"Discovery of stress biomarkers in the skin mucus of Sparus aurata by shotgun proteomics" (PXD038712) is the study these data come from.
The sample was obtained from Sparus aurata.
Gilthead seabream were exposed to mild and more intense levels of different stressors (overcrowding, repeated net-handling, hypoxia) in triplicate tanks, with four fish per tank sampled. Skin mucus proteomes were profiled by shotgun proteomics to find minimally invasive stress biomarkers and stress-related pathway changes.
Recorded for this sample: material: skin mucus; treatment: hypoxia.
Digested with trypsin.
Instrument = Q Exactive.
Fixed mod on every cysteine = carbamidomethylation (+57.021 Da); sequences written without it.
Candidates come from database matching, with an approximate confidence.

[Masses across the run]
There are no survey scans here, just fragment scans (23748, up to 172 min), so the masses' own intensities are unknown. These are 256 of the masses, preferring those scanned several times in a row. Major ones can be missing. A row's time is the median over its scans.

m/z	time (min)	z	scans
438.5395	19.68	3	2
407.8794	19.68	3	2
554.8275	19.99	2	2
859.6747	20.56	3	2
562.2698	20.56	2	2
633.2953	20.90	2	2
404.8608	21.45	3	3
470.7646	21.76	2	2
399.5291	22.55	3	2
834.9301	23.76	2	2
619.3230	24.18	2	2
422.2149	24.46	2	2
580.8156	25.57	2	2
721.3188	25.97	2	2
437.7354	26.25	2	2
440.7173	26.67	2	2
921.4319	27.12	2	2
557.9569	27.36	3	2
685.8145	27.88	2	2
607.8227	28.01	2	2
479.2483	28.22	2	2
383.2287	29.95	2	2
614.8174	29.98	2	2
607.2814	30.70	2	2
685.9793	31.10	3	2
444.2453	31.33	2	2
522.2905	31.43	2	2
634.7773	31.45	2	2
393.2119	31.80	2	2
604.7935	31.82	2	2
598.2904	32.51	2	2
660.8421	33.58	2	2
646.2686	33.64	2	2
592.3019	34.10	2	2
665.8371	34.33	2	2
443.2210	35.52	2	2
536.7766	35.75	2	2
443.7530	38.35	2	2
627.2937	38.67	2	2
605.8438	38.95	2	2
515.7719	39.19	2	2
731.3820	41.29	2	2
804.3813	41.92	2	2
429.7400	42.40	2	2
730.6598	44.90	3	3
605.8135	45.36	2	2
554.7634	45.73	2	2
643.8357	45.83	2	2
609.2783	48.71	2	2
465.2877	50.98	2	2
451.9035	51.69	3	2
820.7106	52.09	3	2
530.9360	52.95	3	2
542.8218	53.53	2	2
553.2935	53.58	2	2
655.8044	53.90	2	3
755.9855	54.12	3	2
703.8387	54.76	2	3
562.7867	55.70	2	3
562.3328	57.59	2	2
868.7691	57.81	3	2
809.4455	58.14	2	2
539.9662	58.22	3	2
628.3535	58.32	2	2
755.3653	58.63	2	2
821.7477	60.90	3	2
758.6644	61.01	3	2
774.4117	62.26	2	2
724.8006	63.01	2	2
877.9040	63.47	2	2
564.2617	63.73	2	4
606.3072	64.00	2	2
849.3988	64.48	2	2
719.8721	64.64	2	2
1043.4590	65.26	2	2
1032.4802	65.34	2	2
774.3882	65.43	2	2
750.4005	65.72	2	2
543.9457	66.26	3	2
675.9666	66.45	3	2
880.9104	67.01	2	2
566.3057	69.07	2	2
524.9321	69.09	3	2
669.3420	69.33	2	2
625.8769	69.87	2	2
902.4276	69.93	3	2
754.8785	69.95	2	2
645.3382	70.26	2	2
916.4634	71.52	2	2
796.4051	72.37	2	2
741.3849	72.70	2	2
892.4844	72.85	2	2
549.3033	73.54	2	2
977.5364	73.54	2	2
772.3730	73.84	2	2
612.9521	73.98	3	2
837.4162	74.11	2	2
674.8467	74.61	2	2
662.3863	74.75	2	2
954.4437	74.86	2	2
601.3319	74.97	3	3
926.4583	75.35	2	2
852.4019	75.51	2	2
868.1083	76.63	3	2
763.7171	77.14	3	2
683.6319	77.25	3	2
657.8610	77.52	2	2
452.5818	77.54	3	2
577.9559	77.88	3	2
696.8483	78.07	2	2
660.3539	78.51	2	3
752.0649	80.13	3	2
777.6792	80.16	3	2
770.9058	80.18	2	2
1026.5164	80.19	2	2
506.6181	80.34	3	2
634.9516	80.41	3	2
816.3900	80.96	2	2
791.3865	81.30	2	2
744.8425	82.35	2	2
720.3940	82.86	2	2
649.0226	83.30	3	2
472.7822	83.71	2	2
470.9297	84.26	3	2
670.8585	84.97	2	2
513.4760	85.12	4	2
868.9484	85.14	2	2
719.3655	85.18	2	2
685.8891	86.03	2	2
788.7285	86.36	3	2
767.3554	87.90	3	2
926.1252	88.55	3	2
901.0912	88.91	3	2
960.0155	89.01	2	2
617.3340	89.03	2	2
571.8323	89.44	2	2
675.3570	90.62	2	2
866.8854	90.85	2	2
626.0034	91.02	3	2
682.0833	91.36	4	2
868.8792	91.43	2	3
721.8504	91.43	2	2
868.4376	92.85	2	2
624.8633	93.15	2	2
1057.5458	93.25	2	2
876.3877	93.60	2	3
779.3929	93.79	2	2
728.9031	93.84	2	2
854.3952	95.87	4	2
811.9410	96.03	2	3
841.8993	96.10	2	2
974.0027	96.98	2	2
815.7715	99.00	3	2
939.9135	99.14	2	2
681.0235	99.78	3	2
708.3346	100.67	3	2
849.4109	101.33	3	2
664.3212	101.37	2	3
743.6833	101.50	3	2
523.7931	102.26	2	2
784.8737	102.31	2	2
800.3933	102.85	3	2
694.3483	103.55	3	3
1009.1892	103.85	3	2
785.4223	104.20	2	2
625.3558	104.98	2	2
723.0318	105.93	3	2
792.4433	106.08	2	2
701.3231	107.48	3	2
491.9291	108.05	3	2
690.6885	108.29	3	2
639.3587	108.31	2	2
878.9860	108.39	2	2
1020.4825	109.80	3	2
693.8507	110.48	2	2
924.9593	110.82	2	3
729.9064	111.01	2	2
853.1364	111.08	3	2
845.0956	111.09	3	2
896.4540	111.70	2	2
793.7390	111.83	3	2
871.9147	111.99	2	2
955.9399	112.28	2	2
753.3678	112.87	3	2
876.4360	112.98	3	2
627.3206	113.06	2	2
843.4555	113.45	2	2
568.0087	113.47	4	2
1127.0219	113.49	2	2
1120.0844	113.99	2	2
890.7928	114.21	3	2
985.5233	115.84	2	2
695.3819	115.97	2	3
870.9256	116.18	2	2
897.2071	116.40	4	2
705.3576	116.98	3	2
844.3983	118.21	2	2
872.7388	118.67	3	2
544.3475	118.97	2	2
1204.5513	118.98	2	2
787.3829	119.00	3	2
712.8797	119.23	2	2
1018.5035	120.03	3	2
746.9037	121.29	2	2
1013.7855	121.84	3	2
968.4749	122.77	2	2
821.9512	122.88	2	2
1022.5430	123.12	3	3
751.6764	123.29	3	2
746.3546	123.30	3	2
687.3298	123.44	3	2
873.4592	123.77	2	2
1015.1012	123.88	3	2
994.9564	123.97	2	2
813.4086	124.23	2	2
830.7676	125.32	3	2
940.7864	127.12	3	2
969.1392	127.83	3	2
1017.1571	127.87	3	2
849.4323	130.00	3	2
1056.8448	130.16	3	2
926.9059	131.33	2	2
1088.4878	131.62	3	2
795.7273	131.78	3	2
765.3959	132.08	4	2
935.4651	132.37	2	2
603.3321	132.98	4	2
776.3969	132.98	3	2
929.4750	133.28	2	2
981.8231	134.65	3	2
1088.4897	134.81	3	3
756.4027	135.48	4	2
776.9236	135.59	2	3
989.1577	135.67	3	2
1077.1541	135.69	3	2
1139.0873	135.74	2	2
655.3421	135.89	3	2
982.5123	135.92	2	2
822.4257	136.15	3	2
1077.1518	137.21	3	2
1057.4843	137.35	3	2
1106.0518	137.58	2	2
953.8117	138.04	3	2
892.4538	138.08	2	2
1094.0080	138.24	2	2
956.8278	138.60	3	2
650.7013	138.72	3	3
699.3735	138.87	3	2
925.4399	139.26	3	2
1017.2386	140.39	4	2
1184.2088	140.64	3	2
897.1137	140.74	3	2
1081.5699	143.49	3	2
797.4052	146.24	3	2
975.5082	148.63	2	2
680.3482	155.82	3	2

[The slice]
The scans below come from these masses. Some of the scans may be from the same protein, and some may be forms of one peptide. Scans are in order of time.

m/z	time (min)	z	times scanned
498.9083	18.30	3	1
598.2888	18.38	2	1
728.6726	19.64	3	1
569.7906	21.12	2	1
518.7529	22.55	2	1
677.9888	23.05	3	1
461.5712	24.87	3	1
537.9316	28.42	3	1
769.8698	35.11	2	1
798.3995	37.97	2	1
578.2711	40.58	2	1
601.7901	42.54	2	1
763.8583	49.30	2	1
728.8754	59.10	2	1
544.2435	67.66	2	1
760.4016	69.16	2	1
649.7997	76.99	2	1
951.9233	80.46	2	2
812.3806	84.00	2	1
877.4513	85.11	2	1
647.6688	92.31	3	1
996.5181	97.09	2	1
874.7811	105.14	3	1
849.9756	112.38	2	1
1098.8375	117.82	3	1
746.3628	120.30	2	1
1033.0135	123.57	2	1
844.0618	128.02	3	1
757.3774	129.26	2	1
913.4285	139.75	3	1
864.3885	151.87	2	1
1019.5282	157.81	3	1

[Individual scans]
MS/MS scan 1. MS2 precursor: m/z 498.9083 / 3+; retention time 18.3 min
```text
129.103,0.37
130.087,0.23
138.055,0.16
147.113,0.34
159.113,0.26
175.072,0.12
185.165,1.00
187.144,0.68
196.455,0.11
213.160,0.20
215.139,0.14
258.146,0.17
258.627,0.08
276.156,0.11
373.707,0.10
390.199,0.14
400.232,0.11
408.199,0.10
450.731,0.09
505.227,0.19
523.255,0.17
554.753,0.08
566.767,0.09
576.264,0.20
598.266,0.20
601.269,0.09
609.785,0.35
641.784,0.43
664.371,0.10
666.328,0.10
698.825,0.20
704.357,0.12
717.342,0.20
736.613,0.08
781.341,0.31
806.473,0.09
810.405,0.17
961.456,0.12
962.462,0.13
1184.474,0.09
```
Explained peaks: y1 +K at 147.11; y2 +E at 276.16; y3 +N at 390.20; y4 +D at 505.23; y5 +A at 576.26; y6 +K at 704.36; y8 +EQ at 961.46; y9++ +M(ox) at 554.75; y10++ +S at 598.27; y11++ +S at 641.78; b2 +VL at 213.16; y1-H2O at 129.10; y1-NH3 at 130.09; y2-H2O at 258.15; y7-NH3++ at 408.20; y11-CH4SO++ at 609.79; a2 at 185.17; internal-SS at 175.07; y8 iso1 at 962.46
Leading candidate: VLSSM(ox)EQKADNEK
Confidence: 0.99
Source protein: 14-3-3 domain-containing protein (ywhaz, A0A671TNW1)

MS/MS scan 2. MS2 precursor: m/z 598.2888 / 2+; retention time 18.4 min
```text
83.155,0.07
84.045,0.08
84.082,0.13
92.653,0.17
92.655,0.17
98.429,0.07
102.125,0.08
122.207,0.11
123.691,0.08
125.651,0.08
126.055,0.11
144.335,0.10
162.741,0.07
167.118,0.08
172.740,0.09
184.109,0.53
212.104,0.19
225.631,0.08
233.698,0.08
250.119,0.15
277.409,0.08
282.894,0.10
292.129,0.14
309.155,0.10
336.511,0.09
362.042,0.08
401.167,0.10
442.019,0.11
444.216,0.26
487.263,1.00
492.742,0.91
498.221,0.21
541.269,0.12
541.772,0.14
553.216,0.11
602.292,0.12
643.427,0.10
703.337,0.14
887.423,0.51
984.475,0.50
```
Explained peaks: y4 at 487.26; y5 +D at 602.29; y6 +T at 703.34; y8 +PS at 887.42; y8++ at 444.22; y9 +P at 984.48; y9++ at 492.74; y10++ +P at 541.27; b2 +NP at 212.10; b3 +P at 309.16; b3-NH3 at 292.13; a2 at 184.11; internal-PSTD at 401.17; internal-PPSTD at 498.22; y10++ iso1 at 541.77
Leading candidate: NPPPSTDPNTR
Confidence: 0.99
Source protein: Far upstream element-binding protein 3-like (LOC115581238, A0A671TP45)

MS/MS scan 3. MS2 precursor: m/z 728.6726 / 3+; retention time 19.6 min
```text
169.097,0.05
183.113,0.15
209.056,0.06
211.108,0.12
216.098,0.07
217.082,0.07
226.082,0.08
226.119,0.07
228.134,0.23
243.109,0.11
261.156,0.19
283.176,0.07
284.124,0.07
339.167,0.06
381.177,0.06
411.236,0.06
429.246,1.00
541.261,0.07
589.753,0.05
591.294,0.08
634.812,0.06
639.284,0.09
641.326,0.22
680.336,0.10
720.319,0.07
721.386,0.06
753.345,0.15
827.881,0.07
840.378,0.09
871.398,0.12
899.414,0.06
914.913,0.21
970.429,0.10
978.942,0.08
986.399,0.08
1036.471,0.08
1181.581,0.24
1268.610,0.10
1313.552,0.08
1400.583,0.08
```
Explained peaks: y2 +NK at 261.16; y4 +PA at 429.25; y6 +PD at 641.33; y8 +EE at 899.41; y11 +PGK at 1181.58; y11++ at 591.29; y12 +S at 1268.61; y12++ at 634.81; y15++ +EEQ at 827.88; y16++ +S at 871.40; y17++ +S at 914.91; y18++ +Q at 978.94; b2 +LN at 228.13; y4-H2O at 411.24; y7-NH3 at 753.35; y18-NH3++ at 970.43; b2-NH3 at 211.11; b3-NH3 at 339.17; b9-NH3 at 986.40; internal-PA at 169.10; internal-QS at 216.10; internal-SE at 217.08; internal-NQ at 243.11; internal-PGK at 283.18; internal-DPA at 284.12; internal-PDPA at 381.18; internal-PGKEE at 541.26
Leading candidate: LNQSSEEQSPGKEEPDPANK
Confidence: 0.99
Source protein: Tight junction protein 2a (zona occludens 2) (TJP2, A0A671XIC6)

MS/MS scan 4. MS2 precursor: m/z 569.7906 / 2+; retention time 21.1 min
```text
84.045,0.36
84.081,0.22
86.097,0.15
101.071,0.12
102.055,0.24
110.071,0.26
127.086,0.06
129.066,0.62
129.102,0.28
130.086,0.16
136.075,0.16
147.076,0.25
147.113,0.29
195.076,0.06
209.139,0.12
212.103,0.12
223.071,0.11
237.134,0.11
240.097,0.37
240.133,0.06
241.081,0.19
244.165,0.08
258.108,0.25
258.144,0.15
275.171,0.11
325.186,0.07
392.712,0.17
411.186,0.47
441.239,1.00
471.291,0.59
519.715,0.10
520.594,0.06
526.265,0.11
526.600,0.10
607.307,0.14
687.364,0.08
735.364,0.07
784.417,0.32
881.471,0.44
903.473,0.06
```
Explained peaks: y1 +K at 147.11; y2 +Q at 275.17; y4 +PV at 471.29; y6 +TD at 687.36; y7 +P at 784.42; y7++ at 392.71; y8 +P at 881.47; y8++ at 441.24; b2 +EQ at 258.11; y1-H2O at 129.10; y1-NH3 at 130.09; y2-NH3 at 258.14; b2-H2O at 240.10; b2-NH3 at 241.08; a1 at 102.06; internal-PVQ at 325.19; internal-PPTD at 411.19; internal-PPTDPV at 607.31; E-H2O immonium at 84.05; K-NH3 immonium at 84.08; Q immonium at 101.07
Leading candidate: EQPPTDPVQK
Confidence: 0.99
Source protein: Glyoxalase domain-containing protein 4 (GLOD4, A0A671TI13)

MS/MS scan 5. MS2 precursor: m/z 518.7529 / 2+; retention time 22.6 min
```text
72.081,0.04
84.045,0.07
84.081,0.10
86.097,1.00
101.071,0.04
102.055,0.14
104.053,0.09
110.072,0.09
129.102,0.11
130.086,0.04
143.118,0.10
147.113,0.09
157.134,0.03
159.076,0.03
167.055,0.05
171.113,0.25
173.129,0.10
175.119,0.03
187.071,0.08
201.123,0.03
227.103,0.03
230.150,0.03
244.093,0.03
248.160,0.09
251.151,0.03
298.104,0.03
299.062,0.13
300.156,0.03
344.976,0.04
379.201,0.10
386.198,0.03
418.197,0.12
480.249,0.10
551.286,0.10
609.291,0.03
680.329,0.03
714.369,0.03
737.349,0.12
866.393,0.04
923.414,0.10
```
Explained peaks: y1 +K at 147.11; y2 +T at 248.16; y3 +M at 379.20; y4 +T at 480.25; y5 +A at 551.29; y6 +E at 680.33; y7 +G at 737.35; y8 +E at 866.39; y9 +G at 923.41; b2 +LG at 171.11; b3 +E at 300.16; y1-H2O at 129.10; y1-NH3 at 130.09; y2-H2O at 230.15; a2 at 143.12; internal-GE-CO at 159.08; internal-GE at 187.07; internal-GEG at 244.09; E-H2O immonium at 84.05; K-NH3 immonium at 84.08; L/I immonium at 86.10; E immonium at 102.06; M immonium at 104.05
Leading candidate: LGEGEATMTK
Confidence: 0.99
Source protein: Sorting nexin (SNX5, A0A671YP77)

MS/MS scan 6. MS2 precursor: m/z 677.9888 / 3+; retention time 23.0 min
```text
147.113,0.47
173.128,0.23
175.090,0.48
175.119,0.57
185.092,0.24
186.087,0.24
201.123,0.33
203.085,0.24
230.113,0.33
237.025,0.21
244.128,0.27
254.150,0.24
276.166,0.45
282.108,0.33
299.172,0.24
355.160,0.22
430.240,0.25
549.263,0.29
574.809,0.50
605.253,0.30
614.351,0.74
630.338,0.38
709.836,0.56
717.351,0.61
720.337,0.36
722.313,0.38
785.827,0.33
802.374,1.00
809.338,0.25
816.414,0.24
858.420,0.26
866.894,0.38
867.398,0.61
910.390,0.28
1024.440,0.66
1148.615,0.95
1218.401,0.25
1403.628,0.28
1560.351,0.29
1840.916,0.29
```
Explained peaks: y1 +R at 175.12; y2 +T at 276.17; y5 +GSE at 549.26; y14++ at 709.84; y16++ +GQ at 802.37; y17++ +E at 866.89; b3 +LGQ at 299.17; y17++ iso1 at 867.40
Leading candidate: LGQEGQALNEGGRGDGSETR isolated at M+1
Confidence: 0.90
Source protein: Spectrin repeat containing, nuclear envelope 1b (syne1b, A0A671XKE3)

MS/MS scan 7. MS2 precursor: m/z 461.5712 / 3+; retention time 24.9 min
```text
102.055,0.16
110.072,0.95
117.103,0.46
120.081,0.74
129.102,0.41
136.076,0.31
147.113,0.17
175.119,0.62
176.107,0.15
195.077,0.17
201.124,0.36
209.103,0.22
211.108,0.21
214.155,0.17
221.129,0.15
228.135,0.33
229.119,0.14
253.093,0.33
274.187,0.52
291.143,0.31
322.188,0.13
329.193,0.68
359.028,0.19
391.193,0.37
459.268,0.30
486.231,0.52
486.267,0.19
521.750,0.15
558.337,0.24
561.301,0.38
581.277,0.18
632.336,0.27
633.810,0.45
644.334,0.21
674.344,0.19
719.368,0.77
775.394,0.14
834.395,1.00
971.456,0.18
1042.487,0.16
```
Explained peaks: y1 +R at 175.12; y3 +SE at 391.19; y5 +GL at 561.30; y6 +A at 632.34; y7 +S at 719.37; y8 +D at 834.40; y9 +H at 971.46; y9++ at 486.23; y10 +A at 1042.49; y10++ at 521.75; b2 +VQ at 228.14; y4-H2O at 486.27; y12-NH3++ at 633.81; b2-NH3 at 211.11; internal-LS at 201.12; internal-AH at 209.10; internal-HD at 253.09; internal-IAH at 322.19; E immonium at 102.06; H immonium at 110.07
Leading candidate: VQIAHDSAGLSER
Confidence: 0.99
Source protein: KH-type splicing regulatory protein (KHSRP, A0A671TIZ9)

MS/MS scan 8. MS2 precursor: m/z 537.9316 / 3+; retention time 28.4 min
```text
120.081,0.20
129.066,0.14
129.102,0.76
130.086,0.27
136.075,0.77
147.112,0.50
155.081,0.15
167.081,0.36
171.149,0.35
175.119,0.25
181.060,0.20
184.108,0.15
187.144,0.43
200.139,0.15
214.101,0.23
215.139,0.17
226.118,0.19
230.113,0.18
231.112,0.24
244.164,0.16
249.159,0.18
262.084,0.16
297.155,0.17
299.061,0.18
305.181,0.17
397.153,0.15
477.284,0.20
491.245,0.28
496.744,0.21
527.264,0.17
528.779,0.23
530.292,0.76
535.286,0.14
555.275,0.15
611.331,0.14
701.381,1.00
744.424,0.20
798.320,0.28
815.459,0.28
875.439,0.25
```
Explained peaks: y1 +K at 147.11; y4 +TQD at 491.25; y6 +PL at 701.38; y11++ at 611.33; b2 +NM(ox) at 262.08; y1-H2O at 129.10; y1-NH3 at 130.09; internal-PLTQD at 555.28
Leading candidate: NM(ox)EGVQHVPLTQDK
Confidence: 0.90
Source protein: Proteasome subunit beta (PSMB1, A0A671U3W2)

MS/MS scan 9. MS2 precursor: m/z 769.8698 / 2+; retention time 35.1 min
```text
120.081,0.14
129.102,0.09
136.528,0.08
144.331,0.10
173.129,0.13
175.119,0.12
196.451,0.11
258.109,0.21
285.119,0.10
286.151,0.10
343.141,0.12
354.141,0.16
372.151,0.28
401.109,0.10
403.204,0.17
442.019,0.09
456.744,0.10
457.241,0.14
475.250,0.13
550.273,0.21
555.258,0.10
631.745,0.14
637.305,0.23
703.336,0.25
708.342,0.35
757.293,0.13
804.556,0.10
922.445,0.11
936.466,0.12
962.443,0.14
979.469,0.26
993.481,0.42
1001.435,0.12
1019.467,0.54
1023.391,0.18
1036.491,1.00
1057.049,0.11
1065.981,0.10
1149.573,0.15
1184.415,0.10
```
Explained peaks: y1 +R at 175.12; y5 at 403.20; y6 +F at 550.27; y7 +S at 637.31; y8 +A at 708.34; y10 +GR(cit) at 922.45; y11 +G at 979.47; y12 +G at 1036.49; y13 +I at 1149.57; y11-NH3 at 962.44; y12-NH3 at 1019.47; b4-H2O at 285.12; b5-H2O at 372.15; internal-GR(cit)A at 286.15; F immonium at 120.08
Leading candidate: SSAGSIGGGR(cit)ASFGGGGR
Confidence: 0.90
Source protein: Keratin, type I cytoskeletal 13-like (LOC115576003, A0A671WE89) (or a close relative)

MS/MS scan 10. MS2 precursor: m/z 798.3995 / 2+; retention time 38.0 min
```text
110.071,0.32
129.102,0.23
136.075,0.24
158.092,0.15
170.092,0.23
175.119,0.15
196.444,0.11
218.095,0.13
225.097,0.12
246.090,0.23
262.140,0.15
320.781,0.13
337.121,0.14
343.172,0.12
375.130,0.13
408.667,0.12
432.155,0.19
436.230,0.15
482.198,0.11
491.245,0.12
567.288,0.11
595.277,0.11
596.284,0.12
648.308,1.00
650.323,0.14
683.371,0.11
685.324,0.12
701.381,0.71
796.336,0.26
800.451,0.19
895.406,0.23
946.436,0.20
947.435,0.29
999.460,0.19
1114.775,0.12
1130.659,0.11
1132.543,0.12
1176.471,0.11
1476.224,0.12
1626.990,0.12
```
Compared with scan 8, this peptide measures about 15.99 Da lighter. The peaks in common include that scan's y4 and y6. Shifted by that mass: that scan's b2 to 246.09.
Explained peaks: y2 +DK at 262.14; y4 +TQ at 491.25; y6 +PL at 701.38; y7 +V at 800.45; b2 +NM at 246.09; b3 +E at 375.13; b4 +G at 432.16; b7 +VQH at 796.34; b8 +V at 895.41; y1-H2O at 129.10; y6-H2O at 683.37; b11-NH3++ at 595.28; a2 at 218.10; H immonium at 110.07
Leading candidate: NMEGVQHVPLTQDK
Confidence: 0.99
Source protein: Proteasome subunit beta (PSMB1, A0A671U3W2)

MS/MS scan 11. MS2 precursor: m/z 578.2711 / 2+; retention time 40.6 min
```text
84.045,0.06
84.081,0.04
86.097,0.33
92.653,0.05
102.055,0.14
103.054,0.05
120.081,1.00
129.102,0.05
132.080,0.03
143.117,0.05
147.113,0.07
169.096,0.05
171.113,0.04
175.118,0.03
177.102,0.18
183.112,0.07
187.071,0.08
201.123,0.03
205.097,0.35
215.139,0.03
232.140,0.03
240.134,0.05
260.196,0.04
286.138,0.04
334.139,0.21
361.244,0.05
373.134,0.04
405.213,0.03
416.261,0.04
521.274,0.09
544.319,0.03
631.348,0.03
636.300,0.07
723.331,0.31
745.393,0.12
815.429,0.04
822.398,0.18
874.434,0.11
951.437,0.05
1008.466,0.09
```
Explained peaks: y1 +K at 147.11; y2 +I at 260.20; y3 +T at 361.24; y4 +C at 521.27; y5 +D at 636.30; y6 +S at 723.33; y7 +V at 822.40; y8 +E at 951.44; y9 +G at 1008.47; b2 +FG at 205.10; b3 +E at 334.14; y1-H2O at 129.10; a2 at 177.10; internal-GE at 187.07; internal-TI at 215.14; internal-GEV at 286.14; E-H2O immonium at 84.05; K-NH3 immonium at 84.08; L/I immonium at 86.10; E immonium at 102.06; F immonium at 120.08
Leading candidate: FGEVSDCTIK
Confidence: 0.99
Source protein: Heterogeneous nuclear ribonucleoprotein A/B (HNRNPAB, A0A671VL58)

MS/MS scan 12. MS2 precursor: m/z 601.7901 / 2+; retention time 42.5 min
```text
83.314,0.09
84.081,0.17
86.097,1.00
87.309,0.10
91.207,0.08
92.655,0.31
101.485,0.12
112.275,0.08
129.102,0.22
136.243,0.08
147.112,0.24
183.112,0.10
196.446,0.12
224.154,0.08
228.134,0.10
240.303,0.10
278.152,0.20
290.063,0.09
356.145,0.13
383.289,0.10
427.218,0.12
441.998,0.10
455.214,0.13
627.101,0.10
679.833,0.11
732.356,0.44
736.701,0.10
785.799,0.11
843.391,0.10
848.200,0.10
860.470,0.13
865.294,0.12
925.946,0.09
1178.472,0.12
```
Explained peaks: y1 +K at 147.11; y2 +M at 278.15; y6 at 732.36; b3 +GGL at 228.13; y1-H2O at 129.10; y7-H2O at 843.39; internal-EPE at 356.15; internal-PEEV at 455.21; K-NH3 immonium at 84.08; L/I immonium at 86.10
Leading candidate: GGLNEPEEVMK
Confidence: 0.90
Source protein: Coatomer subunit beta' (LOC115572341, A0A671W6E6)

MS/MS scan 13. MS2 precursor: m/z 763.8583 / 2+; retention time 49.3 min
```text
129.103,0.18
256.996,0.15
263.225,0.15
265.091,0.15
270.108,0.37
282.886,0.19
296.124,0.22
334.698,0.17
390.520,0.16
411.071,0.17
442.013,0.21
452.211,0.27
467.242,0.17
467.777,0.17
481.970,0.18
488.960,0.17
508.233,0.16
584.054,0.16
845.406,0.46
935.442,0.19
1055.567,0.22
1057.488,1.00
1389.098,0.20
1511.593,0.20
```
Explained peaks: y8 at 845.41; y10 +PD at 1057.49; b3 +GPD at 270.11; b5-H2O at 452.21
Leading candidate: GPDTVPDLPNDSGSR
Confidence: 0.60
Source protein: Mucin-5AC-like (LOC115574765, A0A671YMJ9), if the peptide is right

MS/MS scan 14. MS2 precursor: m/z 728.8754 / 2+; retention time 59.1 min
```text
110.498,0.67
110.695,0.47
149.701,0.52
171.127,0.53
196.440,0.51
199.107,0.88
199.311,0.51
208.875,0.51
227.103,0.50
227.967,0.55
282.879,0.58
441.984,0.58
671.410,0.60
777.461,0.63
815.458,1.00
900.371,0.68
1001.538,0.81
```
Explained peaks: y6 at 671.41; y8 +GS at 815.46; y9 +W at 1001.54; b2 +TP at 199.11; b8 at 900.37
Leading candidate: TPEQWGSNPTLVK
Confidence: 0.90
Source protein: BolA-like protein 1 (BOLA1, A0A671W2S5)

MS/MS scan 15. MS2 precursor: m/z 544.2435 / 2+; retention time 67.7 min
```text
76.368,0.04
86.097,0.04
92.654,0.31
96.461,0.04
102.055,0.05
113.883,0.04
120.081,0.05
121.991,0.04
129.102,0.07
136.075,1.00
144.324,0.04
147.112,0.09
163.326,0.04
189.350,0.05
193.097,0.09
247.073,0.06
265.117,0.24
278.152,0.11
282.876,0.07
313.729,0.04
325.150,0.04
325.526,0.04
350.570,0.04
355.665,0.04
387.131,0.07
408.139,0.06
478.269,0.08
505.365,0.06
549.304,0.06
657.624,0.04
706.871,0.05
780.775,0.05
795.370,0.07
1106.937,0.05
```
Explained peaks: y1 +K at 147.11; y2 +M at 278.15; y4 +SL at 478.27; y5 +A at 549.30; y7 +DM at 795.37; b3 +YED at 408.14; y1-H2O at 129.10; a2 at 265.12; internal-DM at 247.07; L/I immonium at 86.10; E immonium at 102.06; Y immonium at 136.08
Leading candidate: YEDMASLMK
Confidence: 0.99
Source protein: 14-3-3 domain-containing protein (ywhaz, A0A671TNW1)

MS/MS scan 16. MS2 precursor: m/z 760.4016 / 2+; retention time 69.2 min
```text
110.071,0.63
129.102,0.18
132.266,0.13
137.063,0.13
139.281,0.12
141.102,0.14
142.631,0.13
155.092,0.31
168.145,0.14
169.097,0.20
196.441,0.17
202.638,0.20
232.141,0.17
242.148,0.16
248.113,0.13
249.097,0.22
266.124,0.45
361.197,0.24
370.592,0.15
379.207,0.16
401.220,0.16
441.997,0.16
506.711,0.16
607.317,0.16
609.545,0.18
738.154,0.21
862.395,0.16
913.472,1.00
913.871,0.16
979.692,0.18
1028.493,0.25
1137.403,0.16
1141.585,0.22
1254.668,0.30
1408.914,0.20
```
Explained peaks: y2 +GR at 232.14; y8 at 913.47; y9 +D at 1028.49; y10 +I at 1141.59; y11 +L at 1254.67; b2 +HQ at 266.12; b3 +L at 379.21; b5 +ID at 607.32; b2-H2O at 248.11; b2-NH3 at 249.10; b3-H2O at 361.20; internal-QL at 242.15; H immonium at 110.07
Leading candidate: HQLIDPVENLEGR
Confidence: 0.90
Source protein: a variant or close relative of E3 ubiquitin-protein ligase TRIM39-like (LOC115586118, A0A671VTH4)

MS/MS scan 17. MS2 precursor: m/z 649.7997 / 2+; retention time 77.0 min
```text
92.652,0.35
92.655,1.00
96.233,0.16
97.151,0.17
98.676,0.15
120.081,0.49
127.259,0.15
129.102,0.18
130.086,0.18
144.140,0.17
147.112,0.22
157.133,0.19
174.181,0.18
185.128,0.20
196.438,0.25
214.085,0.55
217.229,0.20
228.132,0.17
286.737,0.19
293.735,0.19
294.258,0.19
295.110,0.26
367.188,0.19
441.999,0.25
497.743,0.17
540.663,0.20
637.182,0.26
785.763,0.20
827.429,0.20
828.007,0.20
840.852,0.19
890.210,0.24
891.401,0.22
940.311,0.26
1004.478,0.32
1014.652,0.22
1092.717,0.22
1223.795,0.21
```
Explained peaks: y1 +K at 147.11; y8 at 891.40; y9 +L at 1004.48; b2 +FM(ox) at 295.11; y1-H2O at 129.10; y1-NH3 at 130.09; F immonium at 120.08
Leading candidate: FM(ox)LDLDGTENK
Confidence: 0.90
Source protein: Beta-enolase (ENO3, A0A671TWN1)

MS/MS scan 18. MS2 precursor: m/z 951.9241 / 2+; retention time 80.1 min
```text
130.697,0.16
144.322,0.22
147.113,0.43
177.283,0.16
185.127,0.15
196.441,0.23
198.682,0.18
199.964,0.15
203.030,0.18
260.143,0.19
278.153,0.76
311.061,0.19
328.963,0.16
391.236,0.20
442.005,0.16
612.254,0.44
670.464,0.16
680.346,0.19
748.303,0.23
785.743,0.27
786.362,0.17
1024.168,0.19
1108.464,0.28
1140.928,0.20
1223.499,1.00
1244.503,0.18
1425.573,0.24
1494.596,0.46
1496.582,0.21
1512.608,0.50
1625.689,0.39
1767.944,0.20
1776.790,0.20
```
Against scan 15, this peptide measures about 815.36 Da heavier. Shared peaks include that scan's y1 and y2. Shifted by that mass: scan 15's b3 to 1223.50 (b10 here).
Explained peaks: y1 +K at 147.11; y2 +M at 278.15; y3 +L at 391.24; y6 +MAS at 680.35; y13++ at 786.36; b9 at 1108.46; b10 +D at 1223.50; b10++ at 612.25; b12 +MA at 1425.57; b13 +S at 1512.61; b14 +L at 1625.69; y2-H2O at 260.14; b13-H2O at 1494.60
Leading candidate: MAEQAERYEDMASLMK
Confidence: 0.90
Source protein: 14-3-3 domain-containing protein (ywhaz, A0A671TNW1)

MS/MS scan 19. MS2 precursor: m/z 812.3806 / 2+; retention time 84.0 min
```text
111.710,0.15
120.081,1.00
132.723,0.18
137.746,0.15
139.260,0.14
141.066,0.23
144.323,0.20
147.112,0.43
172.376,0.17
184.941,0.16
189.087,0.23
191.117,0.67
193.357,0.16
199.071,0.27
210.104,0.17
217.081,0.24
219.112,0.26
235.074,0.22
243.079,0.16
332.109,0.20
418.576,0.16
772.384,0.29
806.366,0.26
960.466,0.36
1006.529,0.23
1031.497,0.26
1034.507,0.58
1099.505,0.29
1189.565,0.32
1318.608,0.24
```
Explained peaks: y1 +K at 147.11; y6 at 772.38; y8 +ST at 960.47; y9 +A at 1031.50; y11 +GT at 1189.57; y12 +E at 1318.61; b2 +AF at 219.11; a2 at 191.12; internal-ST at 189.09; internal-SE-H2O at 199.07; internal-SE at 217.08; F immonium at 120.08
Leading candidate: AFSEGTASTFDYSLK
Confidence: 0.99
Source protein: Vacuolar protein sorting 13 homolog C (VPS13C, A0A671VVB0)

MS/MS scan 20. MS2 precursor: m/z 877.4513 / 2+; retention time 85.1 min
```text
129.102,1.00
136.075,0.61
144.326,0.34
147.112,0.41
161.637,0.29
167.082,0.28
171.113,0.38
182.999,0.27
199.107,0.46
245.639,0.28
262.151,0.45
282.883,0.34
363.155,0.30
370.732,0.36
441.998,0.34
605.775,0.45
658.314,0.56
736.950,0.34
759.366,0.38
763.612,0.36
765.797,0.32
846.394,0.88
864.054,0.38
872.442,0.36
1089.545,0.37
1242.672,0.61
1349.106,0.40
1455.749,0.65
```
Explained peaks: y2 +SR at 262.15; y6 at 658.31; y7 +T at 759.37; y8 +S at 846.39; y12 at 1242.67; b2 +TP at 199.11; a2 at 171.11
Leading candidate: TPTPDGILLSTPSPDSR
Confidence: 0.90
Source protein: Mucin-5AC-like (LOC115574765, A0A671YMJ9)

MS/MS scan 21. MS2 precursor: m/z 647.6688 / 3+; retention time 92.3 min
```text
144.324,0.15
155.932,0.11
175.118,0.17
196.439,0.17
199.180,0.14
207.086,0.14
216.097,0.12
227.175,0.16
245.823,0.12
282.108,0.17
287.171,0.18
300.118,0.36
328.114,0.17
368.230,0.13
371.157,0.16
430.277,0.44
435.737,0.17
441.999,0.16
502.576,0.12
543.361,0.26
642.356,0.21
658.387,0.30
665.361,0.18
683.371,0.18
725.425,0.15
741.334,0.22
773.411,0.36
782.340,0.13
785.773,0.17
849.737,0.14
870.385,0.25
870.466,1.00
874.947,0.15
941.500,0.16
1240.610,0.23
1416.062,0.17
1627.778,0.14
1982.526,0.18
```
Explained peaks: y1 +R at 175.12; y4 +AAL at 430.28; y5 +I at 543.36; y6 +D at 658.39; y7 +D at 773.41; y8 +P at 870.47; y8++ at 435.74; y9 +A at 941.50; y12 +PSD at 1240.61; b3 +GTG at 216.10; b8-H2O at 683.37; internal-PSD-H2O at 282.11; internal-PSD at 300.12; internal-PDD at 328.11; internal-PSDA at 371.16
Leading candidate: GTGVVTSVPSDAPDDIAALR
Confidence: 0.90
Source protein: Leucine--tRNA ligase, cytoplasmic (LARS1, A0A671UWT6)

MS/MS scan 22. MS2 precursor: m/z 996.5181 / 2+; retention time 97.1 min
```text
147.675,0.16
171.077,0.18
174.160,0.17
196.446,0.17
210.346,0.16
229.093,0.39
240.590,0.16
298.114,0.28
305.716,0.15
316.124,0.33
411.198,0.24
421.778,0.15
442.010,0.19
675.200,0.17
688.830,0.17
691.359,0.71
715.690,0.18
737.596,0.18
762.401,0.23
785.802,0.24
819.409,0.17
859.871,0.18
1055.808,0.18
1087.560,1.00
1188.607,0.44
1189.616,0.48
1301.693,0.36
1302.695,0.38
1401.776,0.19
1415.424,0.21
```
Explained peaks: y7 at 691.36; y8 +A at 762.40; y11 +PDI at 1087.56; y12 +T at 1188.61; b2 +NN at 229.09; b3 +S at 316.12; b3-H2O at 298.11; b4-H2O at 411.20; y12 iso1 at 1189.62
Leading candidate: NNSLYVLTPDIAPTASTSK
Confidence: 0.90
Source protein: Fas (TNFRSF6) associated factor 1 (FAF1, A0A671VZL1)

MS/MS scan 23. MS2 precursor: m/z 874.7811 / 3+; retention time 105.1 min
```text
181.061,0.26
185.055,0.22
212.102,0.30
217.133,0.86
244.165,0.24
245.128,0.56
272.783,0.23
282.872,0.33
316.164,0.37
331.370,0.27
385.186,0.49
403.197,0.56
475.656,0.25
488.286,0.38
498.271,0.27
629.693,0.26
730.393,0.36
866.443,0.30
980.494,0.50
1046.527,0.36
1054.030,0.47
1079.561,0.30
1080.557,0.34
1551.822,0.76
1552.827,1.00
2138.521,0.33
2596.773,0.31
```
Explained peaks: y8 at 866.44; y9 +N at 980.49; y10 +V at 1079.56; y14 at 1551.82; y19++ at 1054.03; b2 +PF at 245.13; b3 +A at 316.16; b4 +S at 403.20; b4-H2O at 385.19; b5-H2O at 498.27; a2 at 217.13; internal-PN at 212.10; y10 iso1 at 1080.56; y14 iso1 at 1552.83
Leading candidate: PFASLPNNETPLYVVNHGETGPIR
Confidence: 0.90
Source protein: SEC24 homolog D, COPII coat complex component (SEC24D, A0A671YUA6)

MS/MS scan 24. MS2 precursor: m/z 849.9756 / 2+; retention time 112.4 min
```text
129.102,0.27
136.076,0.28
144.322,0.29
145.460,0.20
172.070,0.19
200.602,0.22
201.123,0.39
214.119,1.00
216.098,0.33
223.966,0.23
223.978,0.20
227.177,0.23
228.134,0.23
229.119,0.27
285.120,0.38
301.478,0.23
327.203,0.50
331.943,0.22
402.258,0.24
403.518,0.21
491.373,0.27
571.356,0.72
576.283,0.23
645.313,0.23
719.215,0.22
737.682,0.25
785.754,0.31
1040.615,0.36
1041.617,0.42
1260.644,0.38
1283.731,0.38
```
Explained peaks: y5 at 571.36; y9 at 1040.62; y12 +GSV at 1283.73; b2 +SQ at 216.10; b3-H2O at 285.12; y9 iso1 at 1041.62
Leading candidate: SQSIGSVELNIPSVIR
Confidence: 0.85
Source protein: Inositol polyphosphate-5-phosphatase F (INPP5F, A0A671Y1V9)

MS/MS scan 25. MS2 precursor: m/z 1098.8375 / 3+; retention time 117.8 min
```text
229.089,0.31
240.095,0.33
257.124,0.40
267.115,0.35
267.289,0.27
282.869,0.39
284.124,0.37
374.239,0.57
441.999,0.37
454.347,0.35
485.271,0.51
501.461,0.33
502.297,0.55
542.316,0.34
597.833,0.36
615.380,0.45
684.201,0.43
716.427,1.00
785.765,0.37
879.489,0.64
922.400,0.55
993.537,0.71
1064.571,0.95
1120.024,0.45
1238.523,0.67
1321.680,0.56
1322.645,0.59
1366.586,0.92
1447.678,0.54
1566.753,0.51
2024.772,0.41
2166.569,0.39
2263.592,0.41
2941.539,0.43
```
Explained peaks: y3 +NLK at 374.24; y4 +Q at 502.30; y5 +I at 615.38; y6 +T at 716.43; y7 +Y at 879.49; y8 +N at 993.54; y9 +A at 1064.57; y11 +EQ at 1321.68; y13 +NM at 1566.75; b10 at 1238.52; b11 +Q at 1366.59; y4-NH3 at 485.27; a2 at 267.12; internal-QQ at 257.12
Leading candidate: MYEGQRDNLMQQSFNMEQANYTIQNLK
Confidence: 0.90
Source protein: Charged multivesicular body protein 5 (CHMP5, A0A671TTD7)

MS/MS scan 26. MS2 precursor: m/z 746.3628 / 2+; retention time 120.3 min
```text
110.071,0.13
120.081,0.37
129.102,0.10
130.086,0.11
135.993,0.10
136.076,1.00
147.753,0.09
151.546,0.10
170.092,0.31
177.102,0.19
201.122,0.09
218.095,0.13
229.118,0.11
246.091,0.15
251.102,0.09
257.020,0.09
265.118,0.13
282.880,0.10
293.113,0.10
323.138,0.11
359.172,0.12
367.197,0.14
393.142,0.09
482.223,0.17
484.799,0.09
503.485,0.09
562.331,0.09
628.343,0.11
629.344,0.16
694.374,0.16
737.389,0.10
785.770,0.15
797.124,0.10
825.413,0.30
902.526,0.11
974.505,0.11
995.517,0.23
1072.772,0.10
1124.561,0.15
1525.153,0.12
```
Explained peaks: y3 +GYK at 367.20; y4 +D at 482.22; y6 +LV at 694.37; y7 +M at 825.41; y9 +GI at 995.52; y10 +E at 1124.56; y1-H2O at 129.10; y1-NH3 at 130.09; a2 at 177.10; internal-YE-CO at 265.12; internal-YE at 293.11; F immonium at 120.08; Y immonium at 136.08
Leading candidate: GFYEGIMLVDGYK
Confidence: 0.99
Source protein: Leucine--tRNA ligase, cytoplasmic (LARS1, A0A671UWT6)

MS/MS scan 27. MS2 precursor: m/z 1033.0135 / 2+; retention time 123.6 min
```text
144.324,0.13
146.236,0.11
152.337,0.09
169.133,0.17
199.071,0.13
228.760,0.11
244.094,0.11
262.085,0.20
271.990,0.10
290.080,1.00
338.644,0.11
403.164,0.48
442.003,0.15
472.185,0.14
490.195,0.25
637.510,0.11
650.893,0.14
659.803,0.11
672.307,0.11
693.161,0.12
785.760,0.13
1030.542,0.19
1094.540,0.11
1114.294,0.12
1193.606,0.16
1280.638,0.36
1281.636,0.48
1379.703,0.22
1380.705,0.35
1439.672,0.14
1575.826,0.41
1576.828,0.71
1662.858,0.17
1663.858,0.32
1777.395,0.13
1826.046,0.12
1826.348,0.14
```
Explained peaks: y10 at 1030.54; y11 +Y at 1193.61; y12 +S at 1280.64; y13 +V at 1379.70; y15 +PV at 1575.83; y16 +S at 1662.86; b2 +CE at 290.08; b3 +I at 403.16; b4 +S at 490.20; b4-H2O at 472.19; a2 at 262.09; internal-GGE at 244.09; y12 iso1 at 1281.64; y13 iso1 at 1380.71; y15 iso1 at 1576.83; y16 iso1 at 1663.86
Leading candidate: CEISPVVSYGGEGLEELVK
Confidence: 0.90
Source protein: UDP-N-acetylhexosamine pyrophosphorylase (UAP1, A0A671W0J6)

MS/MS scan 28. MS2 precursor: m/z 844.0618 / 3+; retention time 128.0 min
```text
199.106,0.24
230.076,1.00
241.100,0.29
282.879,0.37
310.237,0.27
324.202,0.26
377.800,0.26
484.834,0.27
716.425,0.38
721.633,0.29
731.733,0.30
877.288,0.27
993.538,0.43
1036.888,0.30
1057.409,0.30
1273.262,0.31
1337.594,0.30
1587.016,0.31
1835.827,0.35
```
Explained peaks: y6 at 716.43; y8 +NY at 993.54; b2 +DN at 230.08
Leading candidate: DNLMQQSFNMEQANYTIQNLK
Confidence: 0.60
Source protein: Charged multivesicular body protein 5 (CHMP5, A0A671TTD7), if the peptide is right

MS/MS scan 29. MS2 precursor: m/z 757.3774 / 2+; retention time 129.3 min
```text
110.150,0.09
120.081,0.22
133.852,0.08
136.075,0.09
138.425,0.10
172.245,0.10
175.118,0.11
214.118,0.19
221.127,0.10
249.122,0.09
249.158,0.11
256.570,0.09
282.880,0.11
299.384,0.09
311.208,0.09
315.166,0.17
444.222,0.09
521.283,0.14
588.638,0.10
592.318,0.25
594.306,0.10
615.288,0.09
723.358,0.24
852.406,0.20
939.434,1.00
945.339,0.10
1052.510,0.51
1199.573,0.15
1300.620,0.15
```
Explained peaks: y1 +R at 175.12; y4 +AQF at 521.28; y5 +A at 592.32; y6 +M at 723.36; y7 +E at 852.41; y8 +S at 939.43; y9 +I at 1052.51; y10 +F at 1199.57; y11 +T at 1300.62; b2 +VN at 214.12; b3 +T at 315.17; b4-H2O at 444.22; internal-TF-CO at 221.13; internal-TF at 249.12; F immonium at 120.08
Leading candidate: VNTFISEMAAQFR
Confidence: 0.99
Source protein: E3 ubiquitin-protein ligase TRIM39-like (LOC115586118, A0A671VTH4)

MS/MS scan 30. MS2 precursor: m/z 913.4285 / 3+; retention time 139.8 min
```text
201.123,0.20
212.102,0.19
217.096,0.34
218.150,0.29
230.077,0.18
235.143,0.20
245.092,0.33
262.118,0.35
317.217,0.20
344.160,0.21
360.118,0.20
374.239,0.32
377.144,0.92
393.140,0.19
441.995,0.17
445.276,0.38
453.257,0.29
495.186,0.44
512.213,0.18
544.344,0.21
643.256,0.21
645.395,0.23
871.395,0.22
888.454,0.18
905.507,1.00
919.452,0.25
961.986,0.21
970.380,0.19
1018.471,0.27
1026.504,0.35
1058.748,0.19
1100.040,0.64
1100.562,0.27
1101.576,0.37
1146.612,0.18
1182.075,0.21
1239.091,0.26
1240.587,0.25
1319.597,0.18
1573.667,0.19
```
Explained peaks: y2 +AK at 218.15; y3 +V at 317.22; y4 +G at 374.24; y5 +A at 445.28; y6 +V at 544.34; y7 +T at 645.40; y9 +PY at 905.51; y9++ at 453.26; y16++ at 888.45; y17++ +F at 961.99; y18++ +E at 1026.50; y19++ +F at 1100.04; y21++ +DY at 1239.09; b2 +FN at 262.12; b3 +D at 377.14; y2-NH3 at 201.12; b2-NH3 at 245.09; b3-NH3 at 360.12; internal-ND at 230.08; internal-NDY at 393.14
Leading candidate: FNDYFEFPRELDMEPYTVAGVAK
Confidence: 0.99
Source protein: ubiquitinyl hydrolase 1 (USP9X, A0A671XWB2)

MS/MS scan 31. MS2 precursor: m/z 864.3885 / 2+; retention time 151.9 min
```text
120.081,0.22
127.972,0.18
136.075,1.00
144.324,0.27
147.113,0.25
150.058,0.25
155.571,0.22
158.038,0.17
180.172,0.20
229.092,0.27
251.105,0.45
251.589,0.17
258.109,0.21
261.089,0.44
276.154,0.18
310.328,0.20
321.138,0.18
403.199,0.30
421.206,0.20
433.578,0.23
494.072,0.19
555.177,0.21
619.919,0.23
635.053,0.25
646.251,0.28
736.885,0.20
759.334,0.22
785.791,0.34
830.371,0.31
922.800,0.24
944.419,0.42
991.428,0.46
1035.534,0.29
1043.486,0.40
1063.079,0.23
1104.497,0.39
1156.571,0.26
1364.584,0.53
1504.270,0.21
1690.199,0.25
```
Explained peaks: y1 +M at 150.06; y2 +T at 251.11; y5 +ME(na)L at 646.25; y6 +I at 759.33; y7 +A at 830.37; y8 +N at 944.42; y9 +V at 1043.49; y10 +I at 1156.57; b2 +NN at 229.09; b12 at 1364.58; b5-NH3 at 555.18
Leading candidate: NNNNDIVNAIMELTM plus a sodium ion in place of a proton (+21.982 Da), site not determined
Confidence: 0.90
Source protein: Nascent polypeptide associated complex subunit alpha (ptges3b, A0A671VWV0)

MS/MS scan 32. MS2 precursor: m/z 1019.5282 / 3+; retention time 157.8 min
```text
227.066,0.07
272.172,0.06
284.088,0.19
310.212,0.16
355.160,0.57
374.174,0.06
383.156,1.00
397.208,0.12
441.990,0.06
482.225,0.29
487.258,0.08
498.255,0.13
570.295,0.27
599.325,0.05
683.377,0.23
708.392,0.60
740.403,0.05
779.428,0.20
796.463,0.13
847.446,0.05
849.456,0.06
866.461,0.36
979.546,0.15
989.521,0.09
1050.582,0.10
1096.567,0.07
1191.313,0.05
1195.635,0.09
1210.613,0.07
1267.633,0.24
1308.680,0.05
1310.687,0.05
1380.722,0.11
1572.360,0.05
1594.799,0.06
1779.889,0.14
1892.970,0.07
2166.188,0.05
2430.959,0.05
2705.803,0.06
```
Explained peaks: y3 +SYK at 397.21; y4 +T at 498.26; y6 +PL at 708.39; y7 +A at 779.43; y8 +S at 866.46; y9 +L at 979.55; y10 +A at 1050.58; y11 +C at 1210.61; y12 +G at 1267.63; y13 +L at 1380.72; y14++ +V at 740.40; y15 +D at 1594.80; y17 +GQ at 1779.89; y18 +L at 1892.97; b2 +EN(-nh3) at 227.07; b3 +G at 284.09; b4 +V at 383.16; b5 +V at 482.23; a4 at 355.16; internal-PVI at 310.21; internal-IME at 374.17; internal-IMEI at 487.26; internal-PVIME at 570.30; internal-PVIMEI at 683.38
Leading candidate: EN(-nh3)GVVPVIMEILGQDVLGCALSAPLTSYK
Confidence: 0.70
Source protein: Leucine--tRNA ligase, cytoplasmic (LARS1, A0A671UWT6), if the peptide is right

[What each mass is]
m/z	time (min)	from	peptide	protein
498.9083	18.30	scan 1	VLSSM(ox)EQKADNEK	ywhaz
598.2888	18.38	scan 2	NPPPSTDPNTR	Far upstream element-binding protein 3-like (A0A671TP45)
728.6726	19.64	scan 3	LNQSSEEQSPGKEEPDPANK	TJP2
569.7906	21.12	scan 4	EQPPTDPVQK	GLOD4
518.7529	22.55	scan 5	LGEGEATMTK	SNX5
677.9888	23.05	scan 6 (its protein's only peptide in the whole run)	LGQEGQALNEGGRGDGSETR isolated at M+1	syne1b (rests on one peptide)
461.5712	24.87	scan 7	VQIAHDSAGLSER	KHSRP
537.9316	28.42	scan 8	NM(ox)EGVQHVPLTQDK	PSMB1
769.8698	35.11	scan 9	SSAGSIGGGR(cit)ASFGGGGR	Keratin, type I cytoskeletal 13-like (A0A671WE89) (or a close relative)
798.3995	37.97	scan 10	NMEGVQHVPLTQDK	PSMB1
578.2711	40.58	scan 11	FGEVSDCTIK	HNRNPAB
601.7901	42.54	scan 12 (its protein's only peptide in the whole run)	GGLNEPEEVMK	Coatomer subunit beta' (A0A671W6E6) (rests on one peptide)
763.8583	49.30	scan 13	GPDTVPDLPNDSGSR (uncertain)	Mucin-5AC-like (A0A671YMJ9), if the peptide is right
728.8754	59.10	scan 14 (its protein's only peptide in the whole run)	TPEQWGSNPTLVK	BOLA1 (rests on one peptide)
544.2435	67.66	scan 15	YEDMASLMK	ywhaz
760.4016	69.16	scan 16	HQLIDPVENLEGR	a variant or close relative of E3 ubiquitin-protein ligase TRIM39-like (A0A671VTH4)
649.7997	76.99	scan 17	FM(ox)LDLDGTENK	ENO3
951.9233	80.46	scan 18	MAEQAERYEDMASLMK	ywhaz
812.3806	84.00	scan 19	AFSEGTASTFDYSLK	VPS13C
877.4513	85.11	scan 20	TPTPDGILLSTPSPDSR	Mucin-5AC-like (A0A671YMJ9)
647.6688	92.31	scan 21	GTGVVTSVPSDAPDDIAALR	LARS1
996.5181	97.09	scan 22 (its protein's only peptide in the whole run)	NNSLYVLTPDIAPTASTSK	FAF1 (rests on one peptide)
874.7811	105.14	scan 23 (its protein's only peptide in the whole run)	PFASLPNNETPLYVVNHGETGPIR	SEC24D (rests on one peptide)
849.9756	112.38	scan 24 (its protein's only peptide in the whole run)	SQSIGSVELNIPSVIR	INPP5F (rests on one peptide)
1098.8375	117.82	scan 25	MYEGQRDNLMQQSFNMEQANYTIQNLK	CHMP5
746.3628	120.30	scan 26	GFYEGIMLVDGYK	LARS1
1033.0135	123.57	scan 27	CEISPVVSYGGEGLEELVK	UAP1
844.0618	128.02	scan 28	DNLMQQSFNMEQANYTIQNLK (uncertain)	CHMP5, if the peptide is right
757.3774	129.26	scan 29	VNTFISEMAAQFR	E3 ubiquitin-protein ligase TRIM39-like (A0A671VTH4)
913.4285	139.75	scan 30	FNDYFEFPRELDMEPYTVAGVAK	USP9X
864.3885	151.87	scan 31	NNNNDIVNAIMELTM and a sodium ion in place of a proton (+21.982 Da), position not fixed by the fragments	ptges3b
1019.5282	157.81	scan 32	EN(-nh3)GVVPVIMEILGQDVLGCALSAPLTSYK (uncertain)	LARS1, if the peptide is right

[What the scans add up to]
- Scans 1, 15 and 18: 3 peptides of 14-3-3 domain-containing protein (ywhaz, A0A671TNW1). These scans cover residues 13-28 and 63-75 of its 247 residues.
- Scans 16 and 29: 2 peptides of E3 ubiquitin-protein ligase TRIM39-like (LOC115586118, A0A671VTH4) or of its close relatives.
- Scans 21 and 26: 2 peptides of Leucine--tRNA ligase, cytoplasmic (LARS1, A0A671UWT6). These scans cover residues 395-414 and 481-493 of its 1186 residues. Scan 32 may belong here too.